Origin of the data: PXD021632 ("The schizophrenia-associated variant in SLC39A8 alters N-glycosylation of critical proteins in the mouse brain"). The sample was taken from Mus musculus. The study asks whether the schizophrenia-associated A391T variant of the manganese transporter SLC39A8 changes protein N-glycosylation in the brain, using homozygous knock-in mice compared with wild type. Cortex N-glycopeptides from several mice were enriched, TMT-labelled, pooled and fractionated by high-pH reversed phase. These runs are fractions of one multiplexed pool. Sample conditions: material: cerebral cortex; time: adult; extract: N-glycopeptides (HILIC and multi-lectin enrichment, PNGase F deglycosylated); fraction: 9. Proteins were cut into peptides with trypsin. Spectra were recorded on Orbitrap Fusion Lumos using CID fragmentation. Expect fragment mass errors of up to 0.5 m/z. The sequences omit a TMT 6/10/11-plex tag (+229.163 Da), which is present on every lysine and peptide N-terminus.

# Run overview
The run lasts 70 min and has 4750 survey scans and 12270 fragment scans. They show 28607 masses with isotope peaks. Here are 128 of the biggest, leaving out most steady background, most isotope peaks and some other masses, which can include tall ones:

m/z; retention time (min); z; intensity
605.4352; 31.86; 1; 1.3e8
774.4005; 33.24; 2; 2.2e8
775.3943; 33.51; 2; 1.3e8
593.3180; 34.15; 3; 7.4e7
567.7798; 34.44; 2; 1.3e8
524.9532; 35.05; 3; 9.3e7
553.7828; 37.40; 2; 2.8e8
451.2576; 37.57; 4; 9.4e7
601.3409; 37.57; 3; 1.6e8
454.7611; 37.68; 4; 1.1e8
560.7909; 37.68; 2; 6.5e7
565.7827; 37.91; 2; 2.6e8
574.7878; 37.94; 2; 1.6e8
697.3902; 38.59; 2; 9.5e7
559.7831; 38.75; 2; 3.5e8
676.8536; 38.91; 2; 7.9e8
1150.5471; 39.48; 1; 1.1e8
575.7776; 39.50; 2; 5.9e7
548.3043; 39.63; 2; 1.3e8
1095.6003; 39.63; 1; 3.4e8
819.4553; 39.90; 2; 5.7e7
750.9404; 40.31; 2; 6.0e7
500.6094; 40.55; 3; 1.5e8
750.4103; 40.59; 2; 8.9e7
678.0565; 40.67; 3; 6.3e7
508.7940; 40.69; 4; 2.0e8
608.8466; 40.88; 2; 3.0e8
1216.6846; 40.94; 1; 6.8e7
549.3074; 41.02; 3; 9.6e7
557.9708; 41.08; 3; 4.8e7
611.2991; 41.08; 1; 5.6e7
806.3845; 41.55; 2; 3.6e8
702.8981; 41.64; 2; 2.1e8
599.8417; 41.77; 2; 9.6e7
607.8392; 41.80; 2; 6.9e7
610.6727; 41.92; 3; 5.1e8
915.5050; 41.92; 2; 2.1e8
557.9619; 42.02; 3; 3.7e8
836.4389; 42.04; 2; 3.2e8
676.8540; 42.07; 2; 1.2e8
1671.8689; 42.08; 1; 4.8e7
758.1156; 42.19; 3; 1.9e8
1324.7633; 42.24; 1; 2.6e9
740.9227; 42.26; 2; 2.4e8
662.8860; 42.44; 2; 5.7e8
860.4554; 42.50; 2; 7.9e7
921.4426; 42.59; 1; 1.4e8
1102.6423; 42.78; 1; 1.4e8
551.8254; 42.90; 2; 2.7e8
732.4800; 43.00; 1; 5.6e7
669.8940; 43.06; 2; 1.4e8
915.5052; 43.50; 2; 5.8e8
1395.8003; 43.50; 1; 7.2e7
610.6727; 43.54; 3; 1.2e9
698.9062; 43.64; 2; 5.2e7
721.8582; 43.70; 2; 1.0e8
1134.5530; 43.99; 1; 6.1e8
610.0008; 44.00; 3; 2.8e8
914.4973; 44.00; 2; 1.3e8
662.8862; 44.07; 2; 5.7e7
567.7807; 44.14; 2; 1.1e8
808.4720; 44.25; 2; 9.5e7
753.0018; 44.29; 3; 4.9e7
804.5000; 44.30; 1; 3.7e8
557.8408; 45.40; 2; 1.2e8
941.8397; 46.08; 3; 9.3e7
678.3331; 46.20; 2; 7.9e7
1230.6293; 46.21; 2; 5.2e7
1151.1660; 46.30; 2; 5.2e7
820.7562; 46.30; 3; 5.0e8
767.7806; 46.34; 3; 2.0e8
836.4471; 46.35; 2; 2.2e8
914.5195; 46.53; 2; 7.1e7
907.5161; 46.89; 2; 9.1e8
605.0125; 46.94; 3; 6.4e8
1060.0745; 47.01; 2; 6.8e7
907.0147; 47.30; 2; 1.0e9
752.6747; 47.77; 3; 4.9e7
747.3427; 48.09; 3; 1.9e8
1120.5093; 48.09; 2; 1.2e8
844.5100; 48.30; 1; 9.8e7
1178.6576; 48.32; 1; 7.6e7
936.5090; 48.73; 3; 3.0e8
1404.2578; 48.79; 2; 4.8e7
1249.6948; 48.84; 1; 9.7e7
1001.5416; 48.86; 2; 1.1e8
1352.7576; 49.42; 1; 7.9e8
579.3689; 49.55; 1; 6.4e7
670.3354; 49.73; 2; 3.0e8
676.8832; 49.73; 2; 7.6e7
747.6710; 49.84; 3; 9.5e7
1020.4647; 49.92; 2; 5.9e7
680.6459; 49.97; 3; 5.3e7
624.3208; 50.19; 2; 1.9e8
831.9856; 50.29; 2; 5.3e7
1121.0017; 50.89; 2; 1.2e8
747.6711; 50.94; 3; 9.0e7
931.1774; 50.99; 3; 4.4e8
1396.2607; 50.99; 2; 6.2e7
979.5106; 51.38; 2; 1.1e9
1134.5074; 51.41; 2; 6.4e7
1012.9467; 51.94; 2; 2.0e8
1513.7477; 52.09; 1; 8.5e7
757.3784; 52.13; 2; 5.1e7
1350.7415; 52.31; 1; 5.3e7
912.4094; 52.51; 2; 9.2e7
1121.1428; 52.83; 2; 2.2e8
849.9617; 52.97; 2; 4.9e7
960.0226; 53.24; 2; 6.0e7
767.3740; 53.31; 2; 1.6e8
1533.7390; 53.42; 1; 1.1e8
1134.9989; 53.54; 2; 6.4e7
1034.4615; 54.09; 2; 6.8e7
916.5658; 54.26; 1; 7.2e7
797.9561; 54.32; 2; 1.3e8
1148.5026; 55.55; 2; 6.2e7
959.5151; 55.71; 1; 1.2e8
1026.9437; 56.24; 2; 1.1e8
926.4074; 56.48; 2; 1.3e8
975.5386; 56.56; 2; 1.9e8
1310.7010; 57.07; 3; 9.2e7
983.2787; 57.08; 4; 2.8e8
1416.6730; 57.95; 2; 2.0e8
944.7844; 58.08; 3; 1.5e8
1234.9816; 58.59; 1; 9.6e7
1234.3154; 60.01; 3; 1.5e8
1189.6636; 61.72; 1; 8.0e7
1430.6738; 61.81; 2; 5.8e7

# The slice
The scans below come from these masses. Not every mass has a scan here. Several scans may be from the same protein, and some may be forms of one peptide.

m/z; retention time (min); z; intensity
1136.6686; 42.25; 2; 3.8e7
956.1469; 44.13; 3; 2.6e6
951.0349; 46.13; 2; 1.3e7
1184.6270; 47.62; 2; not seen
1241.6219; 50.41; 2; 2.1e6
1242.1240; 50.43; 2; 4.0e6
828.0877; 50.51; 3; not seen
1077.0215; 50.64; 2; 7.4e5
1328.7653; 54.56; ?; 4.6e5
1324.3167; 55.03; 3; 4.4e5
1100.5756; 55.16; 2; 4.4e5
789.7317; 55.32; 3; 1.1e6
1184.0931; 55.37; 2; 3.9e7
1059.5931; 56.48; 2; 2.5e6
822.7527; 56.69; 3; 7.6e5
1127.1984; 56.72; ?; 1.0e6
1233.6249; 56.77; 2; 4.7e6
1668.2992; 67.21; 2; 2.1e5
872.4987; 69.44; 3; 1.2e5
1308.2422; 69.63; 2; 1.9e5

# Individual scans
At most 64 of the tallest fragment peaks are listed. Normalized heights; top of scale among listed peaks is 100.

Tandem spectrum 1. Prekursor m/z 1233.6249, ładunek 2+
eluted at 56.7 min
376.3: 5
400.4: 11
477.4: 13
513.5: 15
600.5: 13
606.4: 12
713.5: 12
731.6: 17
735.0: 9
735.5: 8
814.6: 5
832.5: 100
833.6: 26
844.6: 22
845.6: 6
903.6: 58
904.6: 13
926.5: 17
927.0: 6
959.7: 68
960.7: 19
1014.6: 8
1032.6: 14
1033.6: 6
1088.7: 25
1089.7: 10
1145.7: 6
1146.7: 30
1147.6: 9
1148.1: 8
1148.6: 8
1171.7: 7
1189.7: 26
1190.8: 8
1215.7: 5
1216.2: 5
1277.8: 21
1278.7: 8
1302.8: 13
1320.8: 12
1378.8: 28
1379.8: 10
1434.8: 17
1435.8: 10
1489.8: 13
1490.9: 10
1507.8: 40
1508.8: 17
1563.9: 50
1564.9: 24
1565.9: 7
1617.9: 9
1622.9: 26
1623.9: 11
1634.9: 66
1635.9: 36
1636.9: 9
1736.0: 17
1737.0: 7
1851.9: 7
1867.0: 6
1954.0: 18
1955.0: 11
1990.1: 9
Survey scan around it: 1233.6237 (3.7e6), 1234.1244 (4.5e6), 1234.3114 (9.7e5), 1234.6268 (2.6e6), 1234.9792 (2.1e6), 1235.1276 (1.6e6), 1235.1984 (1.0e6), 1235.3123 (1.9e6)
Ranking:
- AVISMLN[Deamidated]ETMNEAPEETK (0.99)
Annotated peaks:
376.3 y1
400.4 b2
477.4 y2
513.5 b3
600.5 b4
606.4 y3
713.5 b5-H2O
731.6 b5
735.5 y4
814.6 y5-H2O
832.5 y5
833.6 y5 iso1
844.6 b6
845.6 b6 iso1
903.6 y6
904.6 y6 iso1
959.7 b7
960.7 b7 iso1
1014.6 y7-H2O
1032.6 y7
1033.6 y7 iso1
1088.7 b8
1089.7 b8 iso1
1146.7 y8
1147.6 y8 iso1
1171.7 b9-H2O
1189.7 b9
1190.8 b9 iso1
1277.8 y9
1278.7 y9 iso1
1302.8 b10-H2O
1320.8 b10
1378.8 y10
1379.8 y10 iso1
1434.8 b11
1435.8 b11 iso1
1489.8 y11-H2O
1507.8 y11
1508.8 y11 iso1
1563.9 b12
1564.9 b12 iso1
1617.9 b13-NH3
1622.9 y12
1623.9 y12 iso1
1634.9 b13
1635.9 b13 iso1
1736.0 y13
1737.0 y13 iso1
1867.0 y14
1954.0 y15
1955.0 y15 iso1
1990.1 b16

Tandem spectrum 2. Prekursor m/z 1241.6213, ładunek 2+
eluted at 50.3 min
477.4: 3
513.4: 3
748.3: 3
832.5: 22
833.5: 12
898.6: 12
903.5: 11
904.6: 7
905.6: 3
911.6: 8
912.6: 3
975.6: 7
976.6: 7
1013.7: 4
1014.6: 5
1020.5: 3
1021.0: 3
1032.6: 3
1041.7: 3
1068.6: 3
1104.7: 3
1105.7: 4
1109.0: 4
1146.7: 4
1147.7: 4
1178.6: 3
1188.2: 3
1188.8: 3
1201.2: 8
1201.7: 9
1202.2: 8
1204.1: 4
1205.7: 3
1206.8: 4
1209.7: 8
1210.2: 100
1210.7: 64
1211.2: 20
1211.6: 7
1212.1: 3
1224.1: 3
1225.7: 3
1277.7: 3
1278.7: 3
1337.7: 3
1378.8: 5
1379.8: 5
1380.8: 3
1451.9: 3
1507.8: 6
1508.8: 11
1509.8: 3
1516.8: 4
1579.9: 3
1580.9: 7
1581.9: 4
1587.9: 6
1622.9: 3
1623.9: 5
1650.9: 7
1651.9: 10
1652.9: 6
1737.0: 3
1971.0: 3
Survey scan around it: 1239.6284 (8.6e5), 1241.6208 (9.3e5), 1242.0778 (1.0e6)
Against scan 1, the neutral mass is about 15.99 Da heavier. Shared peaks include that scan's y2, y5, y6, y7, y8, y9, y10 and y11. Shifted by that mass: that scan's b7 to 975.6, b8 to 1104.7, b9 to 1205.7, b12 to 1579.9, b13 to 1650.9.
Ranking:
- AVISM[Oxidation]LN[Deamidated]ETMNEAPEETK (0.95)
Annotated peaks:
477.4 y2
513.4 b3
832.5 y5
833.5 y5 iso1
903.5 y6
904.6 y6 iso1
975.6 b7
1014.6 y7-H2O
1032.6 y7
1104.7 b8
1146.7 y8
1188.8 b9-NH3
1205.7 b9
1277.7 y9
1378.8 y10
1379.8 y10 iso1
1507.8 y11
1579.9 b12
1650.9 b13

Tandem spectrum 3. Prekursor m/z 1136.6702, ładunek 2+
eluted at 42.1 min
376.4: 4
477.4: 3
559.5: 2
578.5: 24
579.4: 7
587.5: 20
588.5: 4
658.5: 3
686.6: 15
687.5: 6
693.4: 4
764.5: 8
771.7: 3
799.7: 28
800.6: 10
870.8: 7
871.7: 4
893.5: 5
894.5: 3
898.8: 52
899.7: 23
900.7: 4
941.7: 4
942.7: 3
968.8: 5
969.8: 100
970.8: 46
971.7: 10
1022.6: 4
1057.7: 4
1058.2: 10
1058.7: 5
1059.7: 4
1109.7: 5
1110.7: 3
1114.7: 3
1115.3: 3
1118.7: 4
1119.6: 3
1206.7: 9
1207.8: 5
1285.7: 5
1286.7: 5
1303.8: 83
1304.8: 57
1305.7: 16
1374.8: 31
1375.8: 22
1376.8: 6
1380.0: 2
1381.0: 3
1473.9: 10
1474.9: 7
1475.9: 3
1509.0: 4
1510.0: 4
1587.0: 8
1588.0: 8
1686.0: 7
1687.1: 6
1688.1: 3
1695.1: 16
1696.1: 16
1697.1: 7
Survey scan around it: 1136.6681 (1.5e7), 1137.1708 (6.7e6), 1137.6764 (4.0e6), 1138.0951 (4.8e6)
Ranking:
- KVLVAPPSEEAN[Deamidated]TTK (0.99)
Annotated peaks:
376.4 y1
477.4 y2
559.5 a1
578.5 y3
579.4 y3 iso1
587.5 b1
588.5 b1 iso1
658.5 a2
686.6 b2
687.5 b2 iso1
693.4 y4
764.5 y5
771.7 a3
799.7 b3
800.6 b3 iso1
870.8 a4
893.5 y6
894.5 y6 iso1
898.8 b4
899.7 b4 iso1
941.7 a5
969.8 b5
970.8 b5 iso1
1022.6 y7
1109.7 y8
1110.7 y8 iso1
1206.7 y9
1207.8 y9 iso1
1285.7 y10-H2O
1303.8 y10
1304.8 y10 iso1
1374.8 y11
1375.8 y11 iso1
1380.0 b9
1473.9 y12
1474.9 y12 iso1
1509.0 b10
1510.0 b10 iso1
1587.0 y13
1588.0 y13 iso1
1686.0 y14
1687.1 y14 iso1
1695.1 b12
1696.1 b12 iso1

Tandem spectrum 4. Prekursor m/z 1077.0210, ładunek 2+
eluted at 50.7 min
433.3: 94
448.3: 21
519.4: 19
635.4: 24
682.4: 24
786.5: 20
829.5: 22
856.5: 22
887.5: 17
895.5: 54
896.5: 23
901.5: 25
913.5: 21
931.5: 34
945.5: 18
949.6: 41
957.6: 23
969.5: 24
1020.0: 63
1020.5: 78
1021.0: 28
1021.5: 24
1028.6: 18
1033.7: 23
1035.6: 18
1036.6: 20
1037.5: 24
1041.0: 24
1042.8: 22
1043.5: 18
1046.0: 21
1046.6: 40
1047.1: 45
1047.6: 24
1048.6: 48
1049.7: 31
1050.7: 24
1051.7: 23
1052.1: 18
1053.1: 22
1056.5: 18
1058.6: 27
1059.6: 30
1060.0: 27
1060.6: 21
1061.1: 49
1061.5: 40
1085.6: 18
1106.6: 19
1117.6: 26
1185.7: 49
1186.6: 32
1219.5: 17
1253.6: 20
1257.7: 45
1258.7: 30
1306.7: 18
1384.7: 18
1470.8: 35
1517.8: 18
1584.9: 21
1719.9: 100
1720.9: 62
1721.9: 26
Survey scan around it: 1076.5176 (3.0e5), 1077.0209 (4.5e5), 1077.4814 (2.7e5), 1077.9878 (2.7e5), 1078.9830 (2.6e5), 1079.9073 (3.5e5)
Ranking:
- FAAYFQQGDMESN[Deamidated]GK as its M+1 isotope (0.90)
Annotated peaks:
433.3 y2
448.3 b2
519.4 b3
635.4 y4
682.4 b4
829.5 b5
895.5 y6
896.5 y6 iso1
957.6 b6
1085.6 b7
1257.7 b9
1258.7 b9 iso1
1306.7 y10-NH3
1470.8 y11
1517.8 b11
1719.9 b13
1720.9 b13 iso1

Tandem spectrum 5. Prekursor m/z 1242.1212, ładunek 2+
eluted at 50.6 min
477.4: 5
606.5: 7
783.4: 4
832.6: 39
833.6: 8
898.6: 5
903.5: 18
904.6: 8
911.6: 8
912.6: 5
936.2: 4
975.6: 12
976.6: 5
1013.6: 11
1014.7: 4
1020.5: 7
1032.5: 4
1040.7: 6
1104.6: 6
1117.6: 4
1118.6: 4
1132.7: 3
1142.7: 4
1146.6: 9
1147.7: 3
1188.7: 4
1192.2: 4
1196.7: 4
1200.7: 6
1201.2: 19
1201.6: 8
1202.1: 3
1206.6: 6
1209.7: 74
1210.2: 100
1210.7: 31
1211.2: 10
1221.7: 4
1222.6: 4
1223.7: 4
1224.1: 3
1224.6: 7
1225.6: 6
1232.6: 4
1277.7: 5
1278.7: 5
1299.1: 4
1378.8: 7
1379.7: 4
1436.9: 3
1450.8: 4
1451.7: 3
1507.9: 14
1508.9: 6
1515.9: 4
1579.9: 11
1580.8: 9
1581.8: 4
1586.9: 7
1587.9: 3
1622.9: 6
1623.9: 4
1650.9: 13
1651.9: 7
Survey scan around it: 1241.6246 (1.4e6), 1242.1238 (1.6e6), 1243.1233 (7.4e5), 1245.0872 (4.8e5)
Ranking:
- AVISM[Oxidation]LN[Deamidated]ETMNEAPEETK as its M+1 isotope (0.90)
Annotated peaks:
477.4 y2
606.5 y3
832.6 y5
833.6 y5 iso1
903.5 y6
904.6 y6 iso1
975.6 b7
976.6 b7 iso1
1032.5 y7
1104.6 b8
1146.6 y8
1147.7 y8 iso1
1188.7 b9-NH3
1277.7 y9
1278.7 y9 iso1
1378.8 y10
1379.7 y10 iso1
1450.8 b11
1451.7 b11 iso1
1507.9 y11
1508.9 y11 iso1
1579.9 b12
1580.8 b12 iso1
1650.9 b13
1651.9 b13 iso1

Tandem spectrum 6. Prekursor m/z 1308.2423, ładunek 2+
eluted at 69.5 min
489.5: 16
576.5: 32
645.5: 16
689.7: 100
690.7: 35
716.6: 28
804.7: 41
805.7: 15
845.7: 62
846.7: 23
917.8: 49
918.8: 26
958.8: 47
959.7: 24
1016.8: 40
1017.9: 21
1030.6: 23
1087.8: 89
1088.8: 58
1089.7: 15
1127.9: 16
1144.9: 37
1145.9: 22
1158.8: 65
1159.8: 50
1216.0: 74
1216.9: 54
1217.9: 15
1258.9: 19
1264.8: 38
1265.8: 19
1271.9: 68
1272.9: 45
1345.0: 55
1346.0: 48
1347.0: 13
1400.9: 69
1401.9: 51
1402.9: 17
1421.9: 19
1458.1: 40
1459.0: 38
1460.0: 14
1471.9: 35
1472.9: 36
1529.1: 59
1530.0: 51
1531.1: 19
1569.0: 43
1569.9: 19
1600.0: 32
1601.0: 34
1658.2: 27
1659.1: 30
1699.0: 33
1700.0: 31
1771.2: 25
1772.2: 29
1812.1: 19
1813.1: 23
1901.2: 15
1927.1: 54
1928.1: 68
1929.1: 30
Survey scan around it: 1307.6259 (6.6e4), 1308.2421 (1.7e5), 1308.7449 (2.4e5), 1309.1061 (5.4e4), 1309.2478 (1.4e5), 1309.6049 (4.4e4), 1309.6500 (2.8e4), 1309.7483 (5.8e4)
Ranking:
- ISASGAELEALEAQVLN[Deamidated]LSLK (0.99)
Annotated peaks:
489.5 y2
576.5 y3
645.5 b5
689.7 y4
690.7 y4 iso1
716.6 b6
804.7 y5
805.7 y5 iso1
845.7 b7
846.7 b7 iso1
917.8 y6
918.8 y6 iso1
958.8 b8
959.7 b8 iso1
1016.8 y7
1017.9 y7 iso1
1087.8 b9
1088.8 b9 iso1
1127.9 y8-NH3
1144.9 y8
1145.9 y8 iso1
1158.8 b10
1159.8 b10 iso1
1216.0 y9
1216.9 y9 iso1
1271.9 b11
1272.9 b11 iso1
1345.0 y10
1346.0 y10 iso1
1400.9 b12
1401.9 b12 iso1
1458.1 y11
1459.0 y11 iso1
1471.9 b13
1472.9 b13 iso1
1529.1 y12
1530.0 y12 iso1
1600.0 b14
1601.0 b14 iso1
1658.2 y13
1659.1 y13 iso1
1699.0 b15
1700.0 b15 iso1
1771.2 y14
1772.2 y14 iso1
1812.1 b16
1813.1 b16 iso1
1927.1 b17
1928.1 b17 iso1

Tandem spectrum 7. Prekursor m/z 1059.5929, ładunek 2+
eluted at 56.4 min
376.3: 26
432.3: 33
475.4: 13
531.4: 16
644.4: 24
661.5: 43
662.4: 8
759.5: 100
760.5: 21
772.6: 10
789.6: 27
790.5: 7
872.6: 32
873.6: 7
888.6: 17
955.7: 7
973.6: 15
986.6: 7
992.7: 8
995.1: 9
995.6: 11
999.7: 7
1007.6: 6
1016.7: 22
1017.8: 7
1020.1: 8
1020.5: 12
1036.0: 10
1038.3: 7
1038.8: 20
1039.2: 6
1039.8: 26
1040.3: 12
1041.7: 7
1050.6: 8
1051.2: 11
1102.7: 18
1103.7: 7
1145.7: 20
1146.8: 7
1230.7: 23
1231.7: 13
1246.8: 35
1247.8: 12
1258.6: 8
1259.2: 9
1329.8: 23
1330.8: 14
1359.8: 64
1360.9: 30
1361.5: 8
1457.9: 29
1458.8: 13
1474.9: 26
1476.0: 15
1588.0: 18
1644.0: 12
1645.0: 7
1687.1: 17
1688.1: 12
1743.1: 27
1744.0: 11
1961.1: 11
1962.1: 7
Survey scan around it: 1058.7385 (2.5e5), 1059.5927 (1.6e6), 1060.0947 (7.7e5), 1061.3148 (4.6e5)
Ranking:
- SDVIN[Deamidated]LTEQVQWVK (0.99)
Annotated peaks:
376.3 y1
432.3 b2
475.4 y2
531.4 b3
644.4 b4
661.5 y3
662.4 y3 iso1
759.5 b5
760.5 b5 iso1
772.6 y4-NH3
789.6 y4
790.5 y4 iso1
872.6 b6
873.6 b6 iso1
888.6 y5
955.7 b7-H2O
973.6 b7
999.7 y6-NH3
1016.7 y6
1017.8 y6 iso1
1050.6 precursor-H2O++
1102.7 b8
1103.7 b8 iso1
1145.7 y7
1146.8 y7 iso1
1230.7 b9
1231.7 b9 iso1
1246.8 y8
1247.8 y8 iso1
1329.8 b10
1330.8 b10 iso1
1359.8 y9
1360.9 y9 iso1
1457.9 b11
1458.8 b11 iso1
1474.9 y10
1476.0 y10 iso1
1588.0 y11
1644.0 b12
1645.0 b12 iso1
1687.1 y12
1688.1 y12 iso1
1743.1 b13
1744.0 b13 iso1

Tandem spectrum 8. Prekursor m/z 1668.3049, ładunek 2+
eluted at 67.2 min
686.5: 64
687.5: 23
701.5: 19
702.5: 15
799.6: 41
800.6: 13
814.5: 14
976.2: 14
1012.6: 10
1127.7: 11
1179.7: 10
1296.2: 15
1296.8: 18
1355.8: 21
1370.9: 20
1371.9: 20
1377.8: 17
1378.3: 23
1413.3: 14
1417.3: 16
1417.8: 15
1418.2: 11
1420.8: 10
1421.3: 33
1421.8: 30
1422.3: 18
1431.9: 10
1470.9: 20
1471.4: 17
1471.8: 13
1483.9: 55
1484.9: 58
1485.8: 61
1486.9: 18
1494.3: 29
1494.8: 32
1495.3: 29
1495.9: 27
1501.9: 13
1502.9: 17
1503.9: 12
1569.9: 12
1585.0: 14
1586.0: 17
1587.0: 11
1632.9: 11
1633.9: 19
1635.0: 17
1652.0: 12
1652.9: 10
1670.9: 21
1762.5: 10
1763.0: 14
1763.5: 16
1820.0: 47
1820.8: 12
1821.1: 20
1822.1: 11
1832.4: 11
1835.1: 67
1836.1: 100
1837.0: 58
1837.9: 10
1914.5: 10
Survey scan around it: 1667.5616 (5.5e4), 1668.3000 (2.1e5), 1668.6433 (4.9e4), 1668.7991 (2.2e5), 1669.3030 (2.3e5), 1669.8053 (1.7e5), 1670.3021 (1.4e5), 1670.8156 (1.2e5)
Ranking: unidentified

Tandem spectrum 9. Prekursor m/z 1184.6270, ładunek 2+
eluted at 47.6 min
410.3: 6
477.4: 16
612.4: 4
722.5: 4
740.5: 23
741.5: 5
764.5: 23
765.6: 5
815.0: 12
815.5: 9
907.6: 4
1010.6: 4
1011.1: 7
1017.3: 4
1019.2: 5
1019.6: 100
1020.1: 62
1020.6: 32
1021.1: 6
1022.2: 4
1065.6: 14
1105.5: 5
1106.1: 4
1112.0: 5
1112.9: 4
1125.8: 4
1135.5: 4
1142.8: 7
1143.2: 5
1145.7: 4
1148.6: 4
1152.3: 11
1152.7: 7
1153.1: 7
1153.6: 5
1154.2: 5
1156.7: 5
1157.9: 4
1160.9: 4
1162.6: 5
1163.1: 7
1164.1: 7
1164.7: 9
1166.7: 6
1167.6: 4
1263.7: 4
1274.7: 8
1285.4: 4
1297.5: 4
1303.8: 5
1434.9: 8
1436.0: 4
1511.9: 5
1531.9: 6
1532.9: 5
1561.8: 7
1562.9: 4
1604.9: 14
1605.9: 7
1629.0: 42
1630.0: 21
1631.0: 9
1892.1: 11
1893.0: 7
Ranking:
- TPPSQPPGNVVWN[Deamidated]ATDTK (0.98)
Annotated peaks:
410.3 b2-H2O
477.4 y2
612.4 b4
722.5 b5-H2O
740.5 b5
741.5 b5 iso1
764.5 y5
765.6 y5 iso1
815.0 y13++
1010.6 y17-H2O++
1019.6 y17++
1065.6 y7
1105.5 b9
1164.7 y8
1263.7 y9
1303.8 b11
1434.9 y11
1436.0 y11 iso1
1531.9 y12
1532.9 y12 iso1
1604.9 b13
1605.9 b13 iso1
1629.0 y13
1630.0 y13 iso1
1892.1 b16
1893.0 b16 iso1

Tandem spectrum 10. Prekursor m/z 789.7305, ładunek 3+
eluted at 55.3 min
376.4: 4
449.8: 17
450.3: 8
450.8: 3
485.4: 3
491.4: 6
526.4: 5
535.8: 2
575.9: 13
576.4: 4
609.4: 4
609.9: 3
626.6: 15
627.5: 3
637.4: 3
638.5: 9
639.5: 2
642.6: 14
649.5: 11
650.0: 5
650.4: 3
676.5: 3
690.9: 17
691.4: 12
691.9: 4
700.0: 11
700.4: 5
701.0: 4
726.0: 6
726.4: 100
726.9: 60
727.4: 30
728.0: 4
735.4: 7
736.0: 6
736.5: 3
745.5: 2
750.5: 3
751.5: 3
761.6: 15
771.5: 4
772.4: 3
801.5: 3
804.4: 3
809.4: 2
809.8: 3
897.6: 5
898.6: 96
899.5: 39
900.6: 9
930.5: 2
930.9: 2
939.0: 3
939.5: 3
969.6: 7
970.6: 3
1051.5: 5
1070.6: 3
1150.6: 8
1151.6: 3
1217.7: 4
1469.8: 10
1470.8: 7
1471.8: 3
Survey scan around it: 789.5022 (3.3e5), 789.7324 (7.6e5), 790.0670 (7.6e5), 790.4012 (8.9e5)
Ranking:
- SLDNDNYVFTAPYFN[Deamidated]K (0.99)
Annotated peaks:
376.4 y1
449.8 y5++
485.4 y6++
491.4 y2
575.9 b8++
609.4 y8++
638.5 y3
639.5 y3 iso1
649.5 b9++
690.9 b10-H2O++
700.0 b10++
726.4 b11-H2O++
735.4 b11++
801.5 y4
898.6 y5
899.5 y5 iso1
939.0 b14++
1051.5 b7
1070.6 y7
1150.6 b8
1151.6 b8 iso1
1217.7 y8
1469.8 b11
1470.8 b11 iso1

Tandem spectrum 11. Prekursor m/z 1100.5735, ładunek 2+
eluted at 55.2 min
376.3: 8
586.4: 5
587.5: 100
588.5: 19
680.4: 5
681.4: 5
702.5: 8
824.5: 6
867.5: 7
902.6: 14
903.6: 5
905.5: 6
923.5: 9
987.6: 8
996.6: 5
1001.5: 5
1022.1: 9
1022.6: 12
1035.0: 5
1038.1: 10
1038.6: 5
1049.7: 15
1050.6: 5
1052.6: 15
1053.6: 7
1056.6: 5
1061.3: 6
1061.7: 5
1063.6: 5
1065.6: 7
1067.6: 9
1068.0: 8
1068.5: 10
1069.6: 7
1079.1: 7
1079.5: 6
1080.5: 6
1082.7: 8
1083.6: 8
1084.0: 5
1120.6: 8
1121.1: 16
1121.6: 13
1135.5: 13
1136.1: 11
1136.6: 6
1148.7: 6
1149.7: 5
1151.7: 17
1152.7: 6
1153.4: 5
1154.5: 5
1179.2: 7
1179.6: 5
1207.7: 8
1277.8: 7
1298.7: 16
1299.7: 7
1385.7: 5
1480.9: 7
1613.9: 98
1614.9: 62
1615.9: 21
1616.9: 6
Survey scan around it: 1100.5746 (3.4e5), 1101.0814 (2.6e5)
Ranking:
- N[Deamidated]STFGSVEVFSLDPNK (0.95)
Annotated peaks:
376.3 y1
587.5 y3
588.5 y3 iso1
680.4 b4
702.5 y4
824.5 b6
902.6 y6
903.6 y6 iso1
905.5 b7-H2O
923.5 b7
1049.7 y7
1050.6 y7 iso1
1052.6 b8
1053.6 b8 iso1
1148.7 y8
1149.7 y8 iso1
1151.7 b9
1152.7 b9 iso1
1277.8 y9
1298.7 b10
1299.7 b10 iso1
1385.7 b11
1480.9 b12-H2O
1613.9 b13
1614.9 b13 iso1

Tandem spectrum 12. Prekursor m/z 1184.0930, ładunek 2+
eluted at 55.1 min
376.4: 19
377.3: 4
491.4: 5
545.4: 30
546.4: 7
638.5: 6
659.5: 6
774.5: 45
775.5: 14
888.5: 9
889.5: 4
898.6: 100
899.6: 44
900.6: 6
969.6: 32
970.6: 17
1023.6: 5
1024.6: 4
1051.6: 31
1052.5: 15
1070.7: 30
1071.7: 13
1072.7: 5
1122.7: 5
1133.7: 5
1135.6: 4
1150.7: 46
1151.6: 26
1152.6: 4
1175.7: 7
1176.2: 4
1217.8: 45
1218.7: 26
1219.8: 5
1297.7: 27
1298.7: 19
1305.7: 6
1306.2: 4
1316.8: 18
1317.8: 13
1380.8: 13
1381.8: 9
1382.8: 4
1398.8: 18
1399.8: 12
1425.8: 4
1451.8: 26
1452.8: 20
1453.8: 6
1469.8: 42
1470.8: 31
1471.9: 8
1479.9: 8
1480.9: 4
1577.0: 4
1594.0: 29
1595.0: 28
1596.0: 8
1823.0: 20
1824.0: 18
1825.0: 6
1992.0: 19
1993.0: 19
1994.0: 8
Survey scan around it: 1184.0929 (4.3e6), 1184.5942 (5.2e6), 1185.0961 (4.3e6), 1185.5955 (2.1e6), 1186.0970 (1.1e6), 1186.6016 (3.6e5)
The same neutral mass as scan 10, in a different charge state and at about the same time. The peaks in common include that scan's b8, b11, y1, y2, y3, y5, y7 and y8.
Ranking:
- SLDNDNYVFTAPYFN[Deamidated]K (0.99)
Annotated peaks:
376.4 y1
377.3 y1 iso1
491.4 y2
545.4 b3
546.4 b3 iso1
638.5 y3
659.5 b4
774.5 b5
775.5 b5 iso1
888.5 b6
889.5 b6 iso1
898.6 y5
899.6 y5 iso1
969.6 y6
970.6 y6 iso1
1023.6 a7
1051.6 b7
1052.5 b7 iso1
1070.7 y7
1071.7 y7 iso1
1122.7 a8
1133.7 b8-NH3
1150.7 b8
1151.6 b8 iso1
1217.8 y8
1218.7 y8 iso1
1297.7 b9
1298.7 b9 iso1
1316.8 y9
1317.8 y9 iso1
1380.8 b10-H2O
1381.8 b10-H2O iso1
1398.8 b10
1399.8 b10 iso1
1451.8 b11-H2O
1452.8 b11-H2O iso1
1469.8 b11
1470.8 b11 iso1
1479.9 y10
1480.9 y10 iso1
1577.0 y11-NH3
1594.0 y11
1595.0 y11 iso1
1823.0 y13
1824.0 y13 iso1
1992.0 b15
1993.0 b15 iso1

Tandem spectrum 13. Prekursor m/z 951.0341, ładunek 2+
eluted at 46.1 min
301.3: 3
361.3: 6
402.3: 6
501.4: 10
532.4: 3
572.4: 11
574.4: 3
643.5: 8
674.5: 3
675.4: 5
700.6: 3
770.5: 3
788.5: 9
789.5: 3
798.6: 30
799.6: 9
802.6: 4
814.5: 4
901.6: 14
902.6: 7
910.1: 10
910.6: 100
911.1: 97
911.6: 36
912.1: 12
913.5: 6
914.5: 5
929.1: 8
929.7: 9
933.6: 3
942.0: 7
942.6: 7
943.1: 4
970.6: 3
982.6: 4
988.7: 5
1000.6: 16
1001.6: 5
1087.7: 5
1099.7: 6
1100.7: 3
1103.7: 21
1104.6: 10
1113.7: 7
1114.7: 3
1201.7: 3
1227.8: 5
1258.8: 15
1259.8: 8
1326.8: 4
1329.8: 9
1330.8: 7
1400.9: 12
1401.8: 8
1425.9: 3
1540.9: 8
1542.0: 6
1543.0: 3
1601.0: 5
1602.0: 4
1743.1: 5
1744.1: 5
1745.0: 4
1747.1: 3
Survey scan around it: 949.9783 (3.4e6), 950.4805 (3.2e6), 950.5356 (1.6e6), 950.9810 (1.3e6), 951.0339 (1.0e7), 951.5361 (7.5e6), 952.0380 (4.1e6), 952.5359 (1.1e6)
Ranking:
- ATVAAGNSVVQVVN[Deamidated]VSR (0.99)
Annotated peaks:
301.3 b1
361.3 y3
402.3 b2
501.4 b3
572.4 b4
643.5 b5
674.5 y6
700.6 b6
802.6 y7
814.5 b7
901.6 y8 or b8
942.0 precursor-H2O++
1000.6 y9 or b9
1087.7 y10
1099.7 b10
1100.7 b10 iso1
1201.7 y11
1227.8 b11
1258.8 y12
1259.8 y12 iso1
1326.8 b12
1329.8 y13
1330.8 y13 iso1
1400.9 y14
1401.8 y14 iso1
1425.9 b13
1540.9 b14
1542.0 b14 iso1
1601.0 y16
1602.0 y16 iso1

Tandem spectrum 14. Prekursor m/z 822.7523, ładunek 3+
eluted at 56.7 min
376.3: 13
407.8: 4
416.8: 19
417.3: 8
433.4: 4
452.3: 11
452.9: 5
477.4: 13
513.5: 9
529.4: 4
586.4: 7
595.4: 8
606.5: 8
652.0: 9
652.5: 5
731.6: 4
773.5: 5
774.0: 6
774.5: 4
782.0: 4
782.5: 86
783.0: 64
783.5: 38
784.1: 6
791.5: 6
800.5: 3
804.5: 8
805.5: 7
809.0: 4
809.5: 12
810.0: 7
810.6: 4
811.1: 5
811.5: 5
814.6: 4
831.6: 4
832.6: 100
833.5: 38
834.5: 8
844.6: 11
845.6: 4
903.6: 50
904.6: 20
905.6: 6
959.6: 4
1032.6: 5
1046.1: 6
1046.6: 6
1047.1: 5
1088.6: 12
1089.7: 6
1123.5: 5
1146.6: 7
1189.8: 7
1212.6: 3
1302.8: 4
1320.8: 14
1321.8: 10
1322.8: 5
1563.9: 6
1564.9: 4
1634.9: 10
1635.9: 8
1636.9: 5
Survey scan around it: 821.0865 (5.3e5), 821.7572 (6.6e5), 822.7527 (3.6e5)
Same neutral mass as scan 1, in a different charge state and at about the same time. Shared peaks include that scan's b13, y1, y2, y3, y5, y6, y7 and y8.
Ranking:
- AVISMLN[Deamidated]ETMNEAPEETK (0.95)
Annotated peaks:
376.3 y1
416.8 y5++
452.3 y6++
477.4 y2
513.5 b3
586.4 b9-H2O++
595.4 b9++
606.5 y3
652.0 b10-H2O++
731.6 b5
773.5 b12-H2O++
782.5 b12++
809.0 b13-H2O++
814.6 y5-H2O
832.6 y5
833.5 y5 iso1
844.6 b6
845.6 b6 iso1
903.6 y6
904.6 y6 iso1
959.6 b7
1032.6 y7
1046.1 b17++
1088.6 b8
1089.7 b8 iso1
1146.6 y8
1189.8 b9
1302.8 b10-H2O
1320.8 b10
1321.8 b10 iso1
1563.9 b12
1564.9 b12 iso1
1634.9 b13
1635.9 b13 iso1

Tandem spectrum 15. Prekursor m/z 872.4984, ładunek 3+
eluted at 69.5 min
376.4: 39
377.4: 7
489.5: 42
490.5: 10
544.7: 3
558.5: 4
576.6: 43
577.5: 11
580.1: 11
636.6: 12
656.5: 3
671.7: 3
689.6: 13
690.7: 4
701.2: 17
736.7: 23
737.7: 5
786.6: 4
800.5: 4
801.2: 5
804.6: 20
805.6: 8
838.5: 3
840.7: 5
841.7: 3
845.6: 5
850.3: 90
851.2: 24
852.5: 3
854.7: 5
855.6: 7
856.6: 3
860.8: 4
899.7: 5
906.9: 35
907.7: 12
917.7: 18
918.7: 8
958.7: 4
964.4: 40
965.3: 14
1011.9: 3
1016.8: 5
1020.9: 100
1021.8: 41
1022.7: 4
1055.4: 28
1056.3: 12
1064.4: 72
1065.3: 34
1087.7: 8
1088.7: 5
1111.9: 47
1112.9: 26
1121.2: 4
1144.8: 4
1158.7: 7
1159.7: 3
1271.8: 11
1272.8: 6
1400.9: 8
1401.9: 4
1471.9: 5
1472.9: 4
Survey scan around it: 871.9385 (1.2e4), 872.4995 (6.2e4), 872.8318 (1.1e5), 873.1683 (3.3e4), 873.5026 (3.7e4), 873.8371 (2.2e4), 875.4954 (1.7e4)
The same neutral mass as scan 6, at another charge and at about the same time. The peaks in common include that scan's b13, y2, y3, y4, y5, y6, y7 and y8.
Ranking:
- ISASGAELEALEAQVLN[Deamidated]LSLK (0.99)
Annotated peaks:
376.4 y1
377.4 y1 iso1
489.5 y2
490.5 y2 iso1
558.5 y3-H2O
576.6 y3
577.5 y3 iso1
580.1 b10++
636.6 b11++
671.7 y4-H2O
689.6 y4
690.7 y4 iso1
701.2 b12++
736.7 b13++
786.6 y5-H2O
800.5 b14++
804.6 y5
805.6 y5 iso1
845.6 b7
850.3 b15++
899.7 y6-H2O
906.9 b16++
917.7 y6
918.7 y6 iso1
958.7 b8
964.4 b17++
1016.8 y7
1020.9 b18++
1055.4 b19-H2O++
1064.4 b19++
1087.7 b9
1088.7 b9 iso1
1111.9 b20-H2O++
1144.8 y8
1158.7 b10
1159.7 b10 iso1
1271.8 b11
1272.8 b11 iso1
1400.9 b12
1401.9 b12 iso1
1471.9 b13
1472.9 b13 iso1

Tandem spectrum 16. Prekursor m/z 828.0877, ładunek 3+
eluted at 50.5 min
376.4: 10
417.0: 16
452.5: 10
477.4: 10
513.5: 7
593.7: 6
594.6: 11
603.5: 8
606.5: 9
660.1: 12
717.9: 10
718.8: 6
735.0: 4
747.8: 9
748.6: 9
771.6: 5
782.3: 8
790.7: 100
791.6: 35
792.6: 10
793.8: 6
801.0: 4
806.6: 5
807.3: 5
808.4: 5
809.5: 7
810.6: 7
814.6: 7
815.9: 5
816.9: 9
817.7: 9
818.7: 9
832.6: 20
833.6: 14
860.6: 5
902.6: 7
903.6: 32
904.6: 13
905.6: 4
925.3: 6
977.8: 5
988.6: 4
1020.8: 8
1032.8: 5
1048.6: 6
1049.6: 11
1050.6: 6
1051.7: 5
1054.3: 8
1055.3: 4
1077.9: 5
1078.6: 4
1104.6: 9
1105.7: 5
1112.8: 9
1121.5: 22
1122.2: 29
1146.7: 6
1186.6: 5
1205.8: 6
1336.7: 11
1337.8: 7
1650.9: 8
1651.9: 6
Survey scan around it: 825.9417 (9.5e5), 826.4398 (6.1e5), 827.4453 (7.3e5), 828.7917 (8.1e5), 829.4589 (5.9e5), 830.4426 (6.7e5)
Same neutral mass as scan 2, at another charge and at about the same time. Shared peaks include that scan's b8, b9, b13, y2, y5, y6, y7 and y8.
Ranking:
- AVISM[Oxidation]LN[Deamidated]ETMNEAPEETK (0.95)
Annotated peaks:
376.4 y1
417.0 y5++
452.5 y6++
477.4 y2
513.5 b3
594.6 b9-H2O++
603.5 b9++
606.5 y3
660.1 b10-H2O++
790.7 b12++
814.6 y5-H2O
832.6 y5
833.6 y5 iso1
860.6 b6
903.6 y6
904.6 y6 iso1
1032.8 y7
1054.3 b17++
1104.6 b8
1105.7 b8 iso1
1146.7 y8
1205.8 b9
1336.7 b10
1337.8 b10 iso1
1650.9 b13
1651.9 b13 iso1

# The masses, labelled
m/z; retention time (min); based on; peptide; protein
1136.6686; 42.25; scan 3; KVLVAPPSEEAN[Deamidated]TTK; Slc1a2
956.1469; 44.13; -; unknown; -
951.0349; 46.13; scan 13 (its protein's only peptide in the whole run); ATVAAGNSVVQVVN[Deamidated]VSR; Kiaa1549 (rests on one peptide)
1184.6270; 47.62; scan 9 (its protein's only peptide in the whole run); TPPSQPPGNVVWN[Deamidated]ATDTK; Cntn3 (rests on one peptide)
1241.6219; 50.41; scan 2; AVISM[Oxidation]LN[Deamidated]ETMNEAPEETK; Slc1a2
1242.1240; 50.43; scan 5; AVISM[Oxidation]LN[Deamidated]ETMNEAPEETK as its M+1 isotope; Slc1a2
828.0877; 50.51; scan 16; AVISM[Oxidation]LN[Deamidated]ETMNEAPEETK; Slc1a2
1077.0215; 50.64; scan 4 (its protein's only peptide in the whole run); FAAYFQQGDMESN[Deamidated]GK as its M+1 isotope; Gpi (rests on one peptide)
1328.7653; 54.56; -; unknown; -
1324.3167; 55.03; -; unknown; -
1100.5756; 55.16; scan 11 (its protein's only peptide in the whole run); N[Deamidated]STFGSVEVFSLDPNK; Cd38 (rests on one peptide)
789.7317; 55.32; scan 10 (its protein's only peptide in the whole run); SLDNDNYVFTAPYFN[Deamidated]K; Cacna2d1 (rests on one peptide)
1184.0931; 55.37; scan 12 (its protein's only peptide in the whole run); SLDNDNYVFTAPYFN[Deamidated]K; Cacna2d1 (rests on one peptide)
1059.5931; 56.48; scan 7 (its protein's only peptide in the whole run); SDVIN[Deamidated]LTEQVQWVK; Lnpep (rests on one peptide)
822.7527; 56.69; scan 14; AVISMLN[Deamidated]ETMNEAPEETK; Slc1a2
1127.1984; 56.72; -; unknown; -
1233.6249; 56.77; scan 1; AVISMLN[Deamidated]ETMNEAPEETK; Slc1a2
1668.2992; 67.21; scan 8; unknown; -
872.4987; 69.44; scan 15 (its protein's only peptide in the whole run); ISASGAELEALEAQVLN[Deamidated]LSLK; Itih4 (rests on one peptide)
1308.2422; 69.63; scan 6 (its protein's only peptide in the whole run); ISASGAELEALEAQVLN[Deamidated]LSLK; Itih4 (rests on one peptide)

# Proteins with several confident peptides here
- Scans 1, 2, 3, 5, 14 and 16: 2 peptides of Excitatory amino acid transporter 2 (Slc1a2, P43006). These scans cover residues 194-226 of its 572 residues.